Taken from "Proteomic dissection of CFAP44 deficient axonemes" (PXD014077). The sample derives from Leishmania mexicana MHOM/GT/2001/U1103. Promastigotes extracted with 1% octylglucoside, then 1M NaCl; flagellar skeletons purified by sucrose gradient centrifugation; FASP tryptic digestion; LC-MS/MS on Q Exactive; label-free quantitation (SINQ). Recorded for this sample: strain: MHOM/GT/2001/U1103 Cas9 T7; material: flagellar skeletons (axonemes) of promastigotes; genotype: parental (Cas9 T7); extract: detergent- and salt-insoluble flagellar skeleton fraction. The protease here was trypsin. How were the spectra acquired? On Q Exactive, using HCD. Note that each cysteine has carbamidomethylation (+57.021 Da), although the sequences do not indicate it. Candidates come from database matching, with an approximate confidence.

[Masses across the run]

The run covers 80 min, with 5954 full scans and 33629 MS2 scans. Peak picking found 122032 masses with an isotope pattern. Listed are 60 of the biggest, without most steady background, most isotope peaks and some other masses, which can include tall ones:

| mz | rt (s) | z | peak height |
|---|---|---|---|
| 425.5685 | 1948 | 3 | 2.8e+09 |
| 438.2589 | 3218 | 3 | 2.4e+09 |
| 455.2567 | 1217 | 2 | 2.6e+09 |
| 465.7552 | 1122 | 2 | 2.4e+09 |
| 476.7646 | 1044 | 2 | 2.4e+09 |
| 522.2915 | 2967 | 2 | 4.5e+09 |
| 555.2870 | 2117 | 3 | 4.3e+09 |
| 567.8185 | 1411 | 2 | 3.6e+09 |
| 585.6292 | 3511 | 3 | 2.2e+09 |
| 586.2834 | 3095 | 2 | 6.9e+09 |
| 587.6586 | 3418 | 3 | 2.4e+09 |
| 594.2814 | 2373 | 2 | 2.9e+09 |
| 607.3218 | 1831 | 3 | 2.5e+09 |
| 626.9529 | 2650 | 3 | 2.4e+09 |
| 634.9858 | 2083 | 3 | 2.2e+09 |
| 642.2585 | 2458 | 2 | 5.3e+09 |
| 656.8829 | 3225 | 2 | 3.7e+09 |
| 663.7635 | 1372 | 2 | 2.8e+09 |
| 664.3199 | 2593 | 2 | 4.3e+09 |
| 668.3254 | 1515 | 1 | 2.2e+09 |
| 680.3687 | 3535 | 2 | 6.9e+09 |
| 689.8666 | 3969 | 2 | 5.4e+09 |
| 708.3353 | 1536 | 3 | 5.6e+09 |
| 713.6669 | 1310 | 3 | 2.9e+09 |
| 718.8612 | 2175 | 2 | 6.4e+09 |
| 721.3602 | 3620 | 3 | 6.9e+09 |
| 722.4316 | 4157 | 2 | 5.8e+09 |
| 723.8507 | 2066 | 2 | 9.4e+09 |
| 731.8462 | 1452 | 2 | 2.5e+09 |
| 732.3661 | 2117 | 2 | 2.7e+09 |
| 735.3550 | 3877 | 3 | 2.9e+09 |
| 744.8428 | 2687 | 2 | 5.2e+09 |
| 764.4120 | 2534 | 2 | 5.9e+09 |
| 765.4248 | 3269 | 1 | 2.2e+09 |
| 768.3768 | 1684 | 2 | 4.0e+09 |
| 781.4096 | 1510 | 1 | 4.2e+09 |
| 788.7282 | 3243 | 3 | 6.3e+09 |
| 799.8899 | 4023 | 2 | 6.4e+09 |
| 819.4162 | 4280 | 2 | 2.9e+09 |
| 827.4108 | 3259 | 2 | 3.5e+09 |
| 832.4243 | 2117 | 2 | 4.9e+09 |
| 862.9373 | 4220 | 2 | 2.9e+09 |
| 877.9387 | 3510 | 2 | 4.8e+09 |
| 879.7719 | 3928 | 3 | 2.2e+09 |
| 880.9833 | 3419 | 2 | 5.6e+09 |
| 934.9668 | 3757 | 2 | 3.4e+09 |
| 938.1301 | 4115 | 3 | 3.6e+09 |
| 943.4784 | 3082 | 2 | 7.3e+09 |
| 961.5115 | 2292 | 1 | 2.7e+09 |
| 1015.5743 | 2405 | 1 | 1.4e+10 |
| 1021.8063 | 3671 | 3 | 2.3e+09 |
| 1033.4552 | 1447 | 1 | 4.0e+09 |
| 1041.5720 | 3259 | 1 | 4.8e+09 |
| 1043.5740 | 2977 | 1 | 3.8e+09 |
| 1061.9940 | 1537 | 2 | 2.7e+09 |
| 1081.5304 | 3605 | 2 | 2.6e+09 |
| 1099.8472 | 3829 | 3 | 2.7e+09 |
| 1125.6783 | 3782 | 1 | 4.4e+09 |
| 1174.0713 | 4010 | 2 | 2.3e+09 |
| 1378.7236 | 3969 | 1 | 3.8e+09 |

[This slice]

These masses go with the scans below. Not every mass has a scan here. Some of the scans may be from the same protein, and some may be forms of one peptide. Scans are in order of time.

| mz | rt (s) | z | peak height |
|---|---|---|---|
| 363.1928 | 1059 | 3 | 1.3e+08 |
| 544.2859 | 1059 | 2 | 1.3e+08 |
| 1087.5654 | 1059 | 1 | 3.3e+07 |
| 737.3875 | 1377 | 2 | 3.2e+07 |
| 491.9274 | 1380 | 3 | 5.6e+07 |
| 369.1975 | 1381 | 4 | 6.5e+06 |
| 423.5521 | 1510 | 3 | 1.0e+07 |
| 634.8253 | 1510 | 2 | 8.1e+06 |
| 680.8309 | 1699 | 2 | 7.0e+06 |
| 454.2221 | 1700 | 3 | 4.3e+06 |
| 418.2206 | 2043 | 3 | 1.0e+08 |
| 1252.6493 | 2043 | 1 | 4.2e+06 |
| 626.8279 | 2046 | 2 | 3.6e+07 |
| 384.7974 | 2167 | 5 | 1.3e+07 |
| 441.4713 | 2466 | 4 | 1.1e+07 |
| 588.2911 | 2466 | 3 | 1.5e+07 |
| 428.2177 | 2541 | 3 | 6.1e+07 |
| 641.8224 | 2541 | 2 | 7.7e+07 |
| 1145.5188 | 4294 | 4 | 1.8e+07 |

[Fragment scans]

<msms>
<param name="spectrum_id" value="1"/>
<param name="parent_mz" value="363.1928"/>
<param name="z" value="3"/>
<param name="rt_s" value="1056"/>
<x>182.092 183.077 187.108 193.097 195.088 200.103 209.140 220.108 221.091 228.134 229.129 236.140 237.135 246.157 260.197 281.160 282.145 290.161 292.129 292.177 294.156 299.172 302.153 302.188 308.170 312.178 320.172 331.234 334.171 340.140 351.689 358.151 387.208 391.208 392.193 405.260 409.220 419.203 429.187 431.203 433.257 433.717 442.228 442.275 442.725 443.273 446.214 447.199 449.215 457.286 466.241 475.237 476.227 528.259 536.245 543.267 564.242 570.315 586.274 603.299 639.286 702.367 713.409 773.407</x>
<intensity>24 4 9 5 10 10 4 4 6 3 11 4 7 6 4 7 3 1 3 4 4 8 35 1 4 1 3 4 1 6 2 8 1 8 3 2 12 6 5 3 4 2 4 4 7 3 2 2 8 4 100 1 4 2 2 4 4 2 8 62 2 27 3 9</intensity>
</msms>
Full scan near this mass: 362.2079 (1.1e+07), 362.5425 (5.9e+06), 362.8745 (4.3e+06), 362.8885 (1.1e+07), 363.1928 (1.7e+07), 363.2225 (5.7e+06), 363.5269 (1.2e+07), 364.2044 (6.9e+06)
Candidate sequences:
  SVQAVHGYAR: almost certain, 99%
From: Paraflagellar rod protein (LMXM_07_0310, E9AL41)
Fragment annotation: 246.157 is y2 +AR, 409.220 is y3 +Y, 466.241 is y4 +G, 603.299 is y5 +H, 302.153 is y5++, 702.367 is y6 +V, 351.689 is y6++, 773.407 is y7 +A, 387.208 is y7++, 187.108 is b2 +SV, 229.129 is y2-NH3, 391.208 is y3-H2O, 392.193 is y3-NH3, 449.215 is y4-NH3, 586.274 is y5-NH3, 442.725 is y8-NH3++, 193.097 is int GY-CO, 195.088 is int HG, 200.103 is int QA, 209.140 is int VH-CO, 221.091 is int GY, 228.134 is int VQ, 237.135 is int VH, 292.129 is int GYA, 294.156 is int VHG, 299.172 is int VQA, 308.170 is int AVH, 358.151 is int HGY, 429.187 is int HGYA

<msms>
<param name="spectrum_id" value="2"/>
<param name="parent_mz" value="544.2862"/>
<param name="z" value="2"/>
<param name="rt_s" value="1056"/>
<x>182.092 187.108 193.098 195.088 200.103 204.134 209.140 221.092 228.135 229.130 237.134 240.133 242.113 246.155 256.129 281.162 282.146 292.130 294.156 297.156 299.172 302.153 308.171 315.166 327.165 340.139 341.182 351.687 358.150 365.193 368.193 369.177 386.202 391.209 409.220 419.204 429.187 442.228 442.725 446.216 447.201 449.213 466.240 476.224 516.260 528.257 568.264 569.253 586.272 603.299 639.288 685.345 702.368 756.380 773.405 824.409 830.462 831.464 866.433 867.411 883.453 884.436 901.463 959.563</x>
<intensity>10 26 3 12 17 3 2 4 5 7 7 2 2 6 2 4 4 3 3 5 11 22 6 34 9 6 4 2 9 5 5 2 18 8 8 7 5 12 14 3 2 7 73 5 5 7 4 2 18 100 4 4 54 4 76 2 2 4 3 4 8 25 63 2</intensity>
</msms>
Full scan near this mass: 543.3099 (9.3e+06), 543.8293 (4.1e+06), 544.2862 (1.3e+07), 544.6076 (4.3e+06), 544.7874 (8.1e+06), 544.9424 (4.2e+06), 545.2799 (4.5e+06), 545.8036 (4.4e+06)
Same neutral mass as scan 1, at another charge and at about the same time. Shared peaks include scan 1's y2, y3, y4, y5, y5++, y6, y6++ and y7.
Candidate sequences:
  SVQAVHGYAR: almost certain, 99%
From: Paraflagellar rod protein (LMXM_07_0310, E9AL41)
Fragment annotation: 246.155 is y2 +AR, 409.220 is y3 +Y, 466.240 is y4 +G, 603.299 is y5 +H, 302.153 is y5++, 702.368 is y6 +V, 351.687 is y6++, 773.405 is y7 +A, 901.463 is y8 +Q, 187.108 is b2 +SV, 315.166 is b3 +Q, 386.202 is b4 +A, 229.130 is y2-NH3, 391.209 is y3-H2O, 449.213 is y4-NH3, 586.272 is y5-NH3, 685.345 is y6-NH3, 756.380 is y7-NH3, 884.436 is y8-NH3, 442.725 is y8-NH3++, 297.156 is b3-H2O, 368.193 is b4-H2O, 369.177 is b4-NH3, 824.409 is b8-H2O, 193.098 is int GY-CO, 195.088 is int HG, 200.103 is int QA, 209.140 is int VH-CO, 221.092 is int GY, 228.135 is int VQ, 237.134 is int VH, 292.130 is int GYA, 294.156 is int VHG, 299.172 is int VQA, 308.171 is int AVH, 358.150 is int HGY, 365.193 is int AVHG, 429.187 is int HGYA

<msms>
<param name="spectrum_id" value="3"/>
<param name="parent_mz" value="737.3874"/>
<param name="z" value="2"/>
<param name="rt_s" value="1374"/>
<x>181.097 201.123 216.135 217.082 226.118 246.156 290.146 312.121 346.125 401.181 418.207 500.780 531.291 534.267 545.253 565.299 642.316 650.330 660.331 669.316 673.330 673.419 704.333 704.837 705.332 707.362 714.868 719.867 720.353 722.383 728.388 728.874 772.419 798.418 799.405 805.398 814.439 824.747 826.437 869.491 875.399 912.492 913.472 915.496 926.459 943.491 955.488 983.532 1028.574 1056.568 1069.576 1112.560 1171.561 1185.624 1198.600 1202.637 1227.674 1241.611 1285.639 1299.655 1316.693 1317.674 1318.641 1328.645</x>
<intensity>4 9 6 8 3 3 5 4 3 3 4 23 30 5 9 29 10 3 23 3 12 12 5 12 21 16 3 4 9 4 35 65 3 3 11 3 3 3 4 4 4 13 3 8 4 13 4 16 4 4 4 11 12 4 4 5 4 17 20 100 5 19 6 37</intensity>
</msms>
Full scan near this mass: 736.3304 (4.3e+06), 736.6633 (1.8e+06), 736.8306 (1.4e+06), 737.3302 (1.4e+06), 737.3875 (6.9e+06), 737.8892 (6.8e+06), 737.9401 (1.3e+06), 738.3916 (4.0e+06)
Candidate sequences:
  KSEEALRELQDR: almost certain, 99%
From: Paraflagellar rod protein (LMXM_07_0310, E9AL41)
Fragment annotation: 290.146 is y2 +DR, 418.207 is y3 +Q, 531.291 is y4 +L, 660.331 is y5 +E, 500.780 is y8++ +ALR, 565.299 is y9++ +E, 673.330 is y11++ +SE, 216.135 is b2 +KS, 545.253 is b5 +EEA, 814.439 is b7 +LR, 943.491 is b8 +E, 1056.568 is b9 +L, 1299.655 is b11 +QD, 650.330 is b11++, 401.181 is y3-NH3, 642.316 is y5-H2O, 798.418 is y6-H2O, 799.405 is y6-NH3, 912.492 is y7-NH3, 983.532 is y8-NH3, 1112.560 is y9-NH3, 1241.611 is y10-NH3, 1328.645 is y11-NH3, 926.459 is b8-NH3, 1028.574 is a9, 728.388 is prec-H2O++, 728.874 is prec-NH3++, 217.082 is int SE, 346.125 is int SEE

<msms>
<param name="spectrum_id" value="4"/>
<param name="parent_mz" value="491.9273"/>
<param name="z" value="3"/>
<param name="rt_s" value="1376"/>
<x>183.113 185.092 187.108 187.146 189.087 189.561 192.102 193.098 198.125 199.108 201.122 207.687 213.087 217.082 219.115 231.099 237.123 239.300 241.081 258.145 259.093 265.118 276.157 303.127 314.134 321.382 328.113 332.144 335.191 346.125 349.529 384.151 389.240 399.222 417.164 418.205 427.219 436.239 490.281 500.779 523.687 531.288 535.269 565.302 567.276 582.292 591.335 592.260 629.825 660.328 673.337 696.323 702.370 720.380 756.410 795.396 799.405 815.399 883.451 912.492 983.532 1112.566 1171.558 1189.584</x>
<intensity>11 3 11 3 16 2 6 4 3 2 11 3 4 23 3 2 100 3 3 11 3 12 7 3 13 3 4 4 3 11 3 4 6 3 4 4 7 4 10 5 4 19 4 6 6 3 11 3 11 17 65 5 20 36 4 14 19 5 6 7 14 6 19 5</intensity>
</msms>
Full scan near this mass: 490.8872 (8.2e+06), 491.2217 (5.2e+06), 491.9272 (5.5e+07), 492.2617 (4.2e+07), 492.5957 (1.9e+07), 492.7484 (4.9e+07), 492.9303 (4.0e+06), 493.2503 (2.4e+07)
Same neutral mass as scan 3, at another charge and at about the same time. Shared peaks include scan 3's y3, y4, y5, y8++, y9++ and y11++.
Candidate sequences:
  KSEEALRELQDR: almost certain, 99%
From: Paraflagellar rod protein (LMXM_07_0310, E9AL41)
Fragment annotation: 418.205 is y3 +QDR, 531.288 is y4 +L, 660.328 is y5 +E, 500.779 is y8++ +ALR, 565.302 is y9++ +E, 629.825 is y10++ +E, 673.337 is y11++ +S, 799.405 is y6-NH3, 912.492 is y7-NH3, 983.532 is y8-NH3, 1112.566 is y9-NH3, 198.125 is b2-H2O, 199.108 is b2-NH3, 328.113 is int SEE-H2O, 346.125 is int SEE, 417.164 is int SEEA

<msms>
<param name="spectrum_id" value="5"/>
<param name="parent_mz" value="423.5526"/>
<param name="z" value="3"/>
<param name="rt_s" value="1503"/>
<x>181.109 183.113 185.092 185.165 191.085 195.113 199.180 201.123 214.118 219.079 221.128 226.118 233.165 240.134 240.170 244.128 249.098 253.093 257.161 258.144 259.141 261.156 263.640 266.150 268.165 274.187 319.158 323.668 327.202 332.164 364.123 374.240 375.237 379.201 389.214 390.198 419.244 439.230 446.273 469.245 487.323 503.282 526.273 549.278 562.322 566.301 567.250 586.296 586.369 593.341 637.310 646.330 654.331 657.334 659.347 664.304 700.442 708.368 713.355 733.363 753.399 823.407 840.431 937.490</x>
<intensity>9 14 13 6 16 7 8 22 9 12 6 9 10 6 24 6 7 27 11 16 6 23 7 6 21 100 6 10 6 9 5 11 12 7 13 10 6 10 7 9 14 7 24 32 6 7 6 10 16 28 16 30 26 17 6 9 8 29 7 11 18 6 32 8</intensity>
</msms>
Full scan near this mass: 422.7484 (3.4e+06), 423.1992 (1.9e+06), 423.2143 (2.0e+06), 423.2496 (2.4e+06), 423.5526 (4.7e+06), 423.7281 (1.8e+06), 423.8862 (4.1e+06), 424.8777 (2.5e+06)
Candidate sequences:
  M(ox)ALPSVQHDVR: almost certain, 99%
From: Paraflagellar rod protein (LMXM_07_0310, E9AL41)
Fragment annotation: 274.187 is y2 +VR, 389.214 is y3 +D, 195.113 is y3++, 526.273 is y4 +H, 263.640 is y4++, 654.331 is y5 +Q, 753.399 is y6 +V, 840.431 is y7 +S, 937.490 is y8 +P, 469.245 is y8++, 219.079 is b2 +M(ox)A, 332.164 is b3 +L, 257.161 is y2-NH3, 637.310 is y5-NH3, 319.158 is y5-NH3++, 823.407 is y7-NH3, 268.165 is b3-CH4SO, 191.085 is a2, 549.278 is int PSVQH, 664.304 is int PSVQHD

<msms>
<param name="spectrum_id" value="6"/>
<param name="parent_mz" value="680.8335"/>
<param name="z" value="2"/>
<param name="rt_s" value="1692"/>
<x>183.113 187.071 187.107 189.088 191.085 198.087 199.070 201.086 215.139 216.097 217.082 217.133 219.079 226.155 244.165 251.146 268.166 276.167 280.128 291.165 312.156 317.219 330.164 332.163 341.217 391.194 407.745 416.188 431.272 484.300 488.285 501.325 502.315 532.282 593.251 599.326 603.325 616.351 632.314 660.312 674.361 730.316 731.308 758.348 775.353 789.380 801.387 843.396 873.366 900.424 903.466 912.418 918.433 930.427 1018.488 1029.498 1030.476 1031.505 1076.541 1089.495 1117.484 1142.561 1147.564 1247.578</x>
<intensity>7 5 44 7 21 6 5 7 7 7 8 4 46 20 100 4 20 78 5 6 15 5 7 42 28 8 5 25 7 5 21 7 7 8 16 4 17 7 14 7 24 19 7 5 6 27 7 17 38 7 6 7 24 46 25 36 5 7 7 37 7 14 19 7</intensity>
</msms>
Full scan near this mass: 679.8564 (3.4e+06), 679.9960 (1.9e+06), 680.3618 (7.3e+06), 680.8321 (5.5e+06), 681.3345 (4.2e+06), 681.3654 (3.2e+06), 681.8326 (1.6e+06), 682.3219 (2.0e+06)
Candidate sequences:
  M(ox)ALVSLHSDDTR: highly likely, 95%
From: Paraflagellar rod protein (LMXM_07_0310, E9AL41)
Fragment annotation: 276.167 is y2 +TR, 391.194 is y3 +D, 593.251 is y5 +SD, 730.316 is y6 +H, 843.396 is y7 +L, 930.427 is y8 +S, 1029.498 is y9 +V, 219.079 is b2 +M(ox)A, 332.163 is b3 +L, 912.418 is y8-H2O, 268.166 is b3-CH4SO, 191.085 is a2

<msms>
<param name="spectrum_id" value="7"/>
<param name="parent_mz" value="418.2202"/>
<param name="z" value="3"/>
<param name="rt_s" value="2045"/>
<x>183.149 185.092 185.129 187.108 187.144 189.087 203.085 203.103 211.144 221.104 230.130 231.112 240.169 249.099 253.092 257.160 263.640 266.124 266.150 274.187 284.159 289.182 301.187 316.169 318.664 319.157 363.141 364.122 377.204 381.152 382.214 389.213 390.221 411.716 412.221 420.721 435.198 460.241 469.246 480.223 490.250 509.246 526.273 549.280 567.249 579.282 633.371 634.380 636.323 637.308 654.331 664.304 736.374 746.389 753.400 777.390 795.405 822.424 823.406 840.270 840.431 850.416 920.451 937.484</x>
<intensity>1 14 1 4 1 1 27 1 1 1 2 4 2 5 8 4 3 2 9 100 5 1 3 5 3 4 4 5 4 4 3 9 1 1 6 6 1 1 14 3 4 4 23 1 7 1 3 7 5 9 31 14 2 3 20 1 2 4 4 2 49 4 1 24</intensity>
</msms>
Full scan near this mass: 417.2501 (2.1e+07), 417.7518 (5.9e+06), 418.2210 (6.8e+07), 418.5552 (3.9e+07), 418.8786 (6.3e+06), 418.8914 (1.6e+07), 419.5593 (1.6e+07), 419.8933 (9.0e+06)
Against scan 5, this peptide measures about 16.00 Da lighter. Recurring here: scan 5's y3, y4, y4++, y5, y6, y7, y8 and y8++. Moved by the same mass: scan 5's b2 to 203.085, b3 to 316.169.
Candidate sequences:
  MALPSVQHDVR: almost certain, 99%
From: Paraflagellar rod protein (LMXM_07_0310, E9AL41)
Fragment annotation: 274.187 is y2 +VR, 389.213 is y3 +D, 526.273 is y4 +H, 263.640 is y4++, 654.331 is y5 +Q, 753.400 is y6 +V, 377.204 is y6++, 840.431 is y7 +S, 420.721 is y7++, 937.484 is y8 +P, 469.246 is y8++, 203.085 is b2 +MA, 316.169 is b3 +L, 257.160 is y2-NH3, 509.246 is y4-NH3, 636.323 is y5-H2O, 637.308 is y5-NH3, 318.664 is y5-H2O++, 319.157 is y5-NH3++, 736.374 is y6-NH3, 822.424 is y7-H2O, 823.406 is y7-NH3, 411.716 is y7-H2O++, 920.451 is y8-NH3, 460.241 is y8-H2O++, 412.221 is prec-H2O+++, 183.149 is int LP-CO, 185.092 is int PS, 185.129 is int AL, 187.108 is int SV, 211.144 is int LP, 253.092 is int HD, 266.124 is int QH, 266.150 is int PSV-H2O, 284.159 is int PSV, 381.152 is int QHD, 480.223 is int VQHD, 549.280 is int PSVQH, 664.304 is int PSVQHD

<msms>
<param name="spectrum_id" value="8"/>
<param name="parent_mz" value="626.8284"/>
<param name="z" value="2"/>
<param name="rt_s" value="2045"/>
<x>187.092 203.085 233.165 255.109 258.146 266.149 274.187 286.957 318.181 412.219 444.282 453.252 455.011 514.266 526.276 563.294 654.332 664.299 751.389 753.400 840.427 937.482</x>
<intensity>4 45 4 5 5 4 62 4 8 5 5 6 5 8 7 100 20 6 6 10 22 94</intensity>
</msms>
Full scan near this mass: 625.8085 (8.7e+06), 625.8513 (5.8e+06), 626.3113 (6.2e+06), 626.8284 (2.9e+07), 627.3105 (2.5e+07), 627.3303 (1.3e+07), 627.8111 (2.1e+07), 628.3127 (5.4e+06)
Same neutral mass as scan 7, at another charge and at about the same time. Recurring here: that scan's b2, y2, y4, y5, y6, y7 and y8.
Candidate sequences:
  MALPSVQHDVR: almost certain, 99%
From: Paraflagellar rod protein (LMXM_07_0310, E9AL41)
Fragment annotation: 274.187 is y2 +VR, 526.276 is y4 +HD, 654.332 is y5 +Q, 753.400 is y6 +V, 840.427 is y7 +S, 937.482 is y8 +P, 203.085 is b2 +MA, 412.219 is int PSVQ

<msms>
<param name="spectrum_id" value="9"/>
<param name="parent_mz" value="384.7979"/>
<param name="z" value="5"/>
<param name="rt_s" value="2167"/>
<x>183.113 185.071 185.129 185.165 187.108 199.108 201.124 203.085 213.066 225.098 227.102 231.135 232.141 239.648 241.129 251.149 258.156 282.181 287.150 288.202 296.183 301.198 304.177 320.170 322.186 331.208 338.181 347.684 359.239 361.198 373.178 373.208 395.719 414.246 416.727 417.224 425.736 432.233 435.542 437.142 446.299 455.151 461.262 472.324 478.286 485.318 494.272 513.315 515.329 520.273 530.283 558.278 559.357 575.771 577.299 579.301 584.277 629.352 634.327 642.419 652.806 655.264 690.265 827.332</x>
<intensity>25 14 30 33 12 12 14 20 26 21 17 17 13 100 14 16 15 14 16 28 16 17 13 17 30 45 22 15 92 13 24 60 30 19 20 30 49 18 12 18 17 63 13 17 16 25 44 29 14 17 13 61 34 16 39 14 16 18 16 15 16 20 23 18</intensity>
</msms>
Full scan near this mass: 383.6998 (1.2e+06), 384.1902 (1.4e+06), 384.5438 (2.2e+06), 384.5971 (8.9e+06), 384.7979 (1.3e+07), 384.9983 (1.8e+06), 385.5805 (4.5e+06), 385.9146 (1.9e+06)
Candidate sequences:
  MALVSLHSDDTRDFRR at M+1: more likely than not, 65%
From: Paraflagellar rod protein (LMXM_07_0310, E9AL41), if the peptide is right
Fragment annotation: 478.286 is y3 +FRR, 239.648 is y3++, 425.736 is y6++ +TRD, 584.277 is y9++ +SDD, 652.806 is y10++ +H, 435.542 is y10+++, 203.085 is b2 +MA, 461.262 is y3-NH3, 231.135 is y3-NH3++, 416.727 is y6-H2O++, 417.224 is y6-NH3++, 575.771 is y9-NH3++, 185.071 is b2-H2O, 320.170 is int SLH-H2O, 338.181 is int SLH, 455.151 is int HSDD

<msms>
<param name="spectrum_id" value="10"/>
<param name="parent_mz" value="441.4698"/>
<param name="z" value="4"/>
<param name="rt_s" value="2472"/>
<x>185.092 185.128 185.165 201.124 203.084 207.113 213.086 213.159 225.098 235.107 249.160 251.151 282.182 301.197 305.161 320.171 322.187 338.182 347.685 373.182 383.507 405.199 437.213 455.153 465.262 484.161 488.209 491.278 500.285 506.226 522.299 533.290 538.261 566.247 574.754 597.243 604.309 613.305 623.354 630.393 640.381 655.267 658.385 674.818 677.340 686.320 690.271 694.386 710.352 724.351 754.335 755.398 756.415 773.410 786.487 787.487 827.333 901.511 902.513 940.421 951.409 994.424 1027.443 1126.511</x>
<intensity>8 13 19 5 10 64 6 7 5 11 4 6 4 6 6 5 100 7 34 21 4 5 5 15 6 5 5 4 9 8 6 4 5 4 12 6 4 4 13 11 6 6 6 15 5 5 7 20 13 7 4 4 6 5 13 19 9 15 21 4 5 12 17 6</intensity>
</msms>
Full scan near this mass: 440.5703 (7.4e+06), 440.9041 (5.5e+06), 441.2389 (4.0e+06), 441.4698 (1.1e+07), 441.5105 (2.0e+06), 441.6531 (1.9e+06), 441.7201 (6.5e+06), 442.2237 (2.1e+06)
Candidate sequences:
  MALVSLHSDDTRDFR: almost certain, 99%
From: Paraflagellar rod protein (LMXM_07_0310, E9AL41)
Fragment annotation: 322.187 is y2 +FR, 437.213 is y3 +D, 347.685 is y5++ +TR, 405.199 is y6++ +D, 506.226 is y8++ +SD, 574.754 is y9++ +H, 383.507 is y9+++, 674.818 is y11++ +SL, 724.351 is y12++ +V, 203.084 is b2 +MA, 305.161 is y2-NH3, 677.340 is y5-NH3, 994.424 is y8-NH3, 566.247 is y9-NH3++, 320.171 is int SLH-H2O, 338.182 is int SLH, 373.182 is int DTR, 455.153 is int HSDD, 488.209 is int DDTR

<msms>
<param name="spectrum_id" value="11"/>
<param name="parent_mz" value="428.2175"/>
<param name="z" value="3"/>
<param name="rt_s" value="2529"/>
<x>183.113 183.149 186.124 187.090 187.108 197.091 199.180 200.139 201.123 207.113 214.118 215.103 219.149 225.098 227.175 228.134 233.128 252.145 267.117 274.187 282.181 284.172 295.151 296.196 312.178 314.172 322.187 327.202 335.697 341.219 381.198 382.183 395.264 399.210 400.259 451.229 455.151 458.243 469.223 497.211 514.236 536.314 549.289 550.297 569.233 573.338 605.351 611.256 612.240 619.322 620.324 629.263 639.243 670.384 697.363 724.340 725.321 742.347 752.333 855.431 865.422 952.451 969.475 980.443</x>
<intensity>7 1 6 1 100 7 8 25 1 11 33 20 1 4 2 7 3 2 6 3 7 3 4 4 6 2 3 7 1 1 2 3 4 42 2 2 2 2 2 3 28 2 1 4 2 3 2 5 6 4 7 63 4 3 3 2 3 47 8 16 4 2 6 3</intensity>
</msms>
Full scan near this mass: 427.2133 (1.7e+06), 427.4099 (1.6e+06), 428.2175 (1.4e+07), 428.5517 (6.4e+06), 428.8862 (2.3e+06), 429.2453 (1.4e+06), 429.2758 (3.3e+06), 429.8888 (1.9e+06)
Candidate sequences:
  DVVNLIDDSHR: almost certain, 99%
From: Paraflagellar rod protein (LMXM_07_0310, E9AL41)
Fragment annotation: 312.178 is y2 +HR, 399.210 is y3 +S, 514.236 is y4 +D, 629.263 is y5 +D, 742.347 is y6 +I, 855.431 is y7 +L, 969.475 is y8 +N, 215.103 is b2 +DV, 314.172 is b3 +V, 295.151 is y2-NH3, 381.198 is y3-H2O, 382.183 is y3-NH3, 497.211 is y4-NH3, 611.256 is y5-H2O, 612.240 is y5-NH3, 724.340 is y6-H2O, 725.321 is y6-NH3, 952.451 is y8-NH3, 197.091 is b2-H2O, 187.108 is a2, 186.124 is int VN-CO, 199.180 is int LI-CO, 200.139 is int NL-CO, 214.118 is int VN, 225.098 is int SH, 227.175 is int LI, 228.134 is int NL, 327.202 is int VNL, 341.219 is int NLI, 455.151 is int DDSH

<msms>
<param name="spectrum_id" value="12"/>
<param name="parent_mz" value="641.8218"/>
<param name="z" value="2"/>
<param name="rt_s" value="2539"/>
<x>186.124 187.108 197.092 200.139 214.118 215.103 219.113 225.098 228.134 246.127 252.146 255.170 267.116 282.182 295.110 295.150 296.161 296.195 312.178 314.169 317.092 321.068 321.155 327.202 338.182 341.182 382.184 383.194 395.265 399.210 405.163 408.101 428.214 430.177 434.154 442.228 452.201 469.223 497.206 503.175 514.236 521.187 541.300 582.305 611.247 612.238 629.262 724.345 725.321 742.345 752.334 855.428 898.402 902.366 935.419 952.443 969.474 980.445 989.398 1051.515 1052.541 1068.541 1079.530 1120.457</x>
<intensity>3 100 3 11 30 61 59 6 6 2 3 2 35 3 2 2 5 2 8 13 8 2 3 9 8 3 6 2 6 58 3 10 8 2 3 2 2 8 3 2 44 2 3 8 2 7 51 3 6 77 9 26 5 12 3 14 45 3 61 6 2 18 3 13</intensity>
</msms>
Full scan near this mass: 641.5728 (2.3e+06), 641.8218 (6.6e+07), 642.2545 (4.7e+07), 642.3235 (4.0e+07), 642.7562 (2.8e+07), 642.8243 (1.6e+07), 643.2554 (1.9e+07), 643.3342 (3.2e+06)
Same neutral mass as scan 11, at another charge and at about the same time. The peaks in common include that scan's b3, y2, y3, y4, y5, y6, y7 and y8.
Candidate sequences:
  DVVNLIDDSHR: almost certain, 99%
From: Paraflagellar rod protein (LMXM_07_0310, E9AL41)
Fragment annotation: 312.178 is y2 +HR, 399.210 is y3 +S, 514.236 is y4 +D, 629.262 is y5 +D, 742.345 is y6 +I, 855.428 is y7 +L, 969.474 is y8 +N, 1068.541 is y9 +V, 215.103 is b2 +DV, 314.169 is b3 +V, 428.214 is b4 +N, 541.300 is b5 +L, 295.150 is y2-NH3, 382.184 is y3-NH3, 497.206 is y4-NH3, 611.247 is y5-H2O, 612.238 is y5-NH3, 725.321 is y6-NH3, 952.443 is y8-NH3, 1051.515 is y9-NH3, 197.092 is b2-H2O, 296.161 is b3-H2O, 187.108 is a2, 186.124 is int VN-CO, 200.139 is int NL-CO, 214.118 is int VN, 225.098 is int SH, 228.134 is int NL, 327.202 is int VNL
Further peaks fit a co-eluting peptide: YMSCCLMYR/2 at m/z 642.26, with 295.110 is b2, 338.182 is y2, 469.223 is y3, 582.305 is y4, 902.366 is y6, 989.398 is y7

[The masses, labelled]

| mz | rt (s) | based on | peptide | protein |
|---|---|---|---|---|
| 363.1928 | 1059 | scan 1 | SVQAVHGYAR | Paraflagellar rod protein (E9AL41) |
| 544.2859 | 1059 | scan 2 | SVQAVHGYAR | Paraflagellar rod protein (E9AL41) |
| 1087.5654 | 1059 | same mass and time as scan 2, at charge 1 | SVQAVHGYAR | Paraflagellar rod protein (E9AL41) |
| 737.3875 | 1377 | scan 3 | KSEEALRELQDR | Paraflagellar rod protein (E9AL41) |
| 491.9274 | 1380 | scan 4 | KSEEALRELQDR | Paraflagellar rod protein (E9AL41) |
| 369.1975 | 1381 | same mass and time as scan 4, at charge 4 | KSEEALRELQDR | Paraflagellar rod protein (E9AL41) |
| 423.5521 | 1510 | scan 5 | M(ox)ALPSVQHDVR | Paraflagellar rod protein (E9AL41) |
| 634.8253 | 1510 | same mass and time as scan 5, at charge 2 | M(ox)ALPSVQHDVR | Paraflagellar rod protein (E9AL41) |
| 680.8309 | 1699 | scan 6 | M(ox)ALVSLHSDDTR | Paraflagellar rod protein (E9AL41) |
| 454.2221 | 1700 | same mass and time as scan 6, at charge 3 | M(ox)ALVSLHSDDTR | Paraflagellar rod protein (E9AL41) |
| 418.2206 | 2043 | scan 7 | MALPSVQHDVR | Paraflagellar rod protein (E9AL41) |
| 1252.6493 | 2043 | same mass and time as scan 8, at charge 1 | MALPSVQHDVR | Paraflagellar rod protein (E9AL41) |
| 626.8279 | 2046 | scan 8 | MALPSVQHDVR | Paraflagellar rod protein (E9AL41) |
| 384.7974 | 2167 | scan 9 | MALVSLHSDDTRDFRR at M+1 (uncertain) | Paraflagellar rod protein (E9AL41), if the peptide is right |
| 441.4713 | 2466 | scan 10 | MALVSLHSDDTRDFR | Paraflagellar rod protein (E9AL41) |
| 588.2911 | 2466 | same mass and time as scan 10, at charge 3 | MALVSLHSDDTRDFR | Paraflagellar rod protein (E9AL41) |
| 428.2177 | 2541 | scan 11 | DVVNLIDDSHR | Paraflagellar rod protein (E9AL41) |
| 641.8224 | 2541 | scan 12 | DVVNLIDDSHR | Paraflagellar rod protein (E9AL41) |
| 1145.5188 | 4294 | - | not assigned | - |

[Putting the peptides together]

- Scans 1, 2, 3, 4, 5, 6, 7, 8, 10, 11 and 12: 6 peptides of Paraflagellar rod protein (LMXM_07_0310, E9AL41). These scans cover residues 321-332, 374-388 and 390-421 of its 808 residues. Scan 9 may belong here too.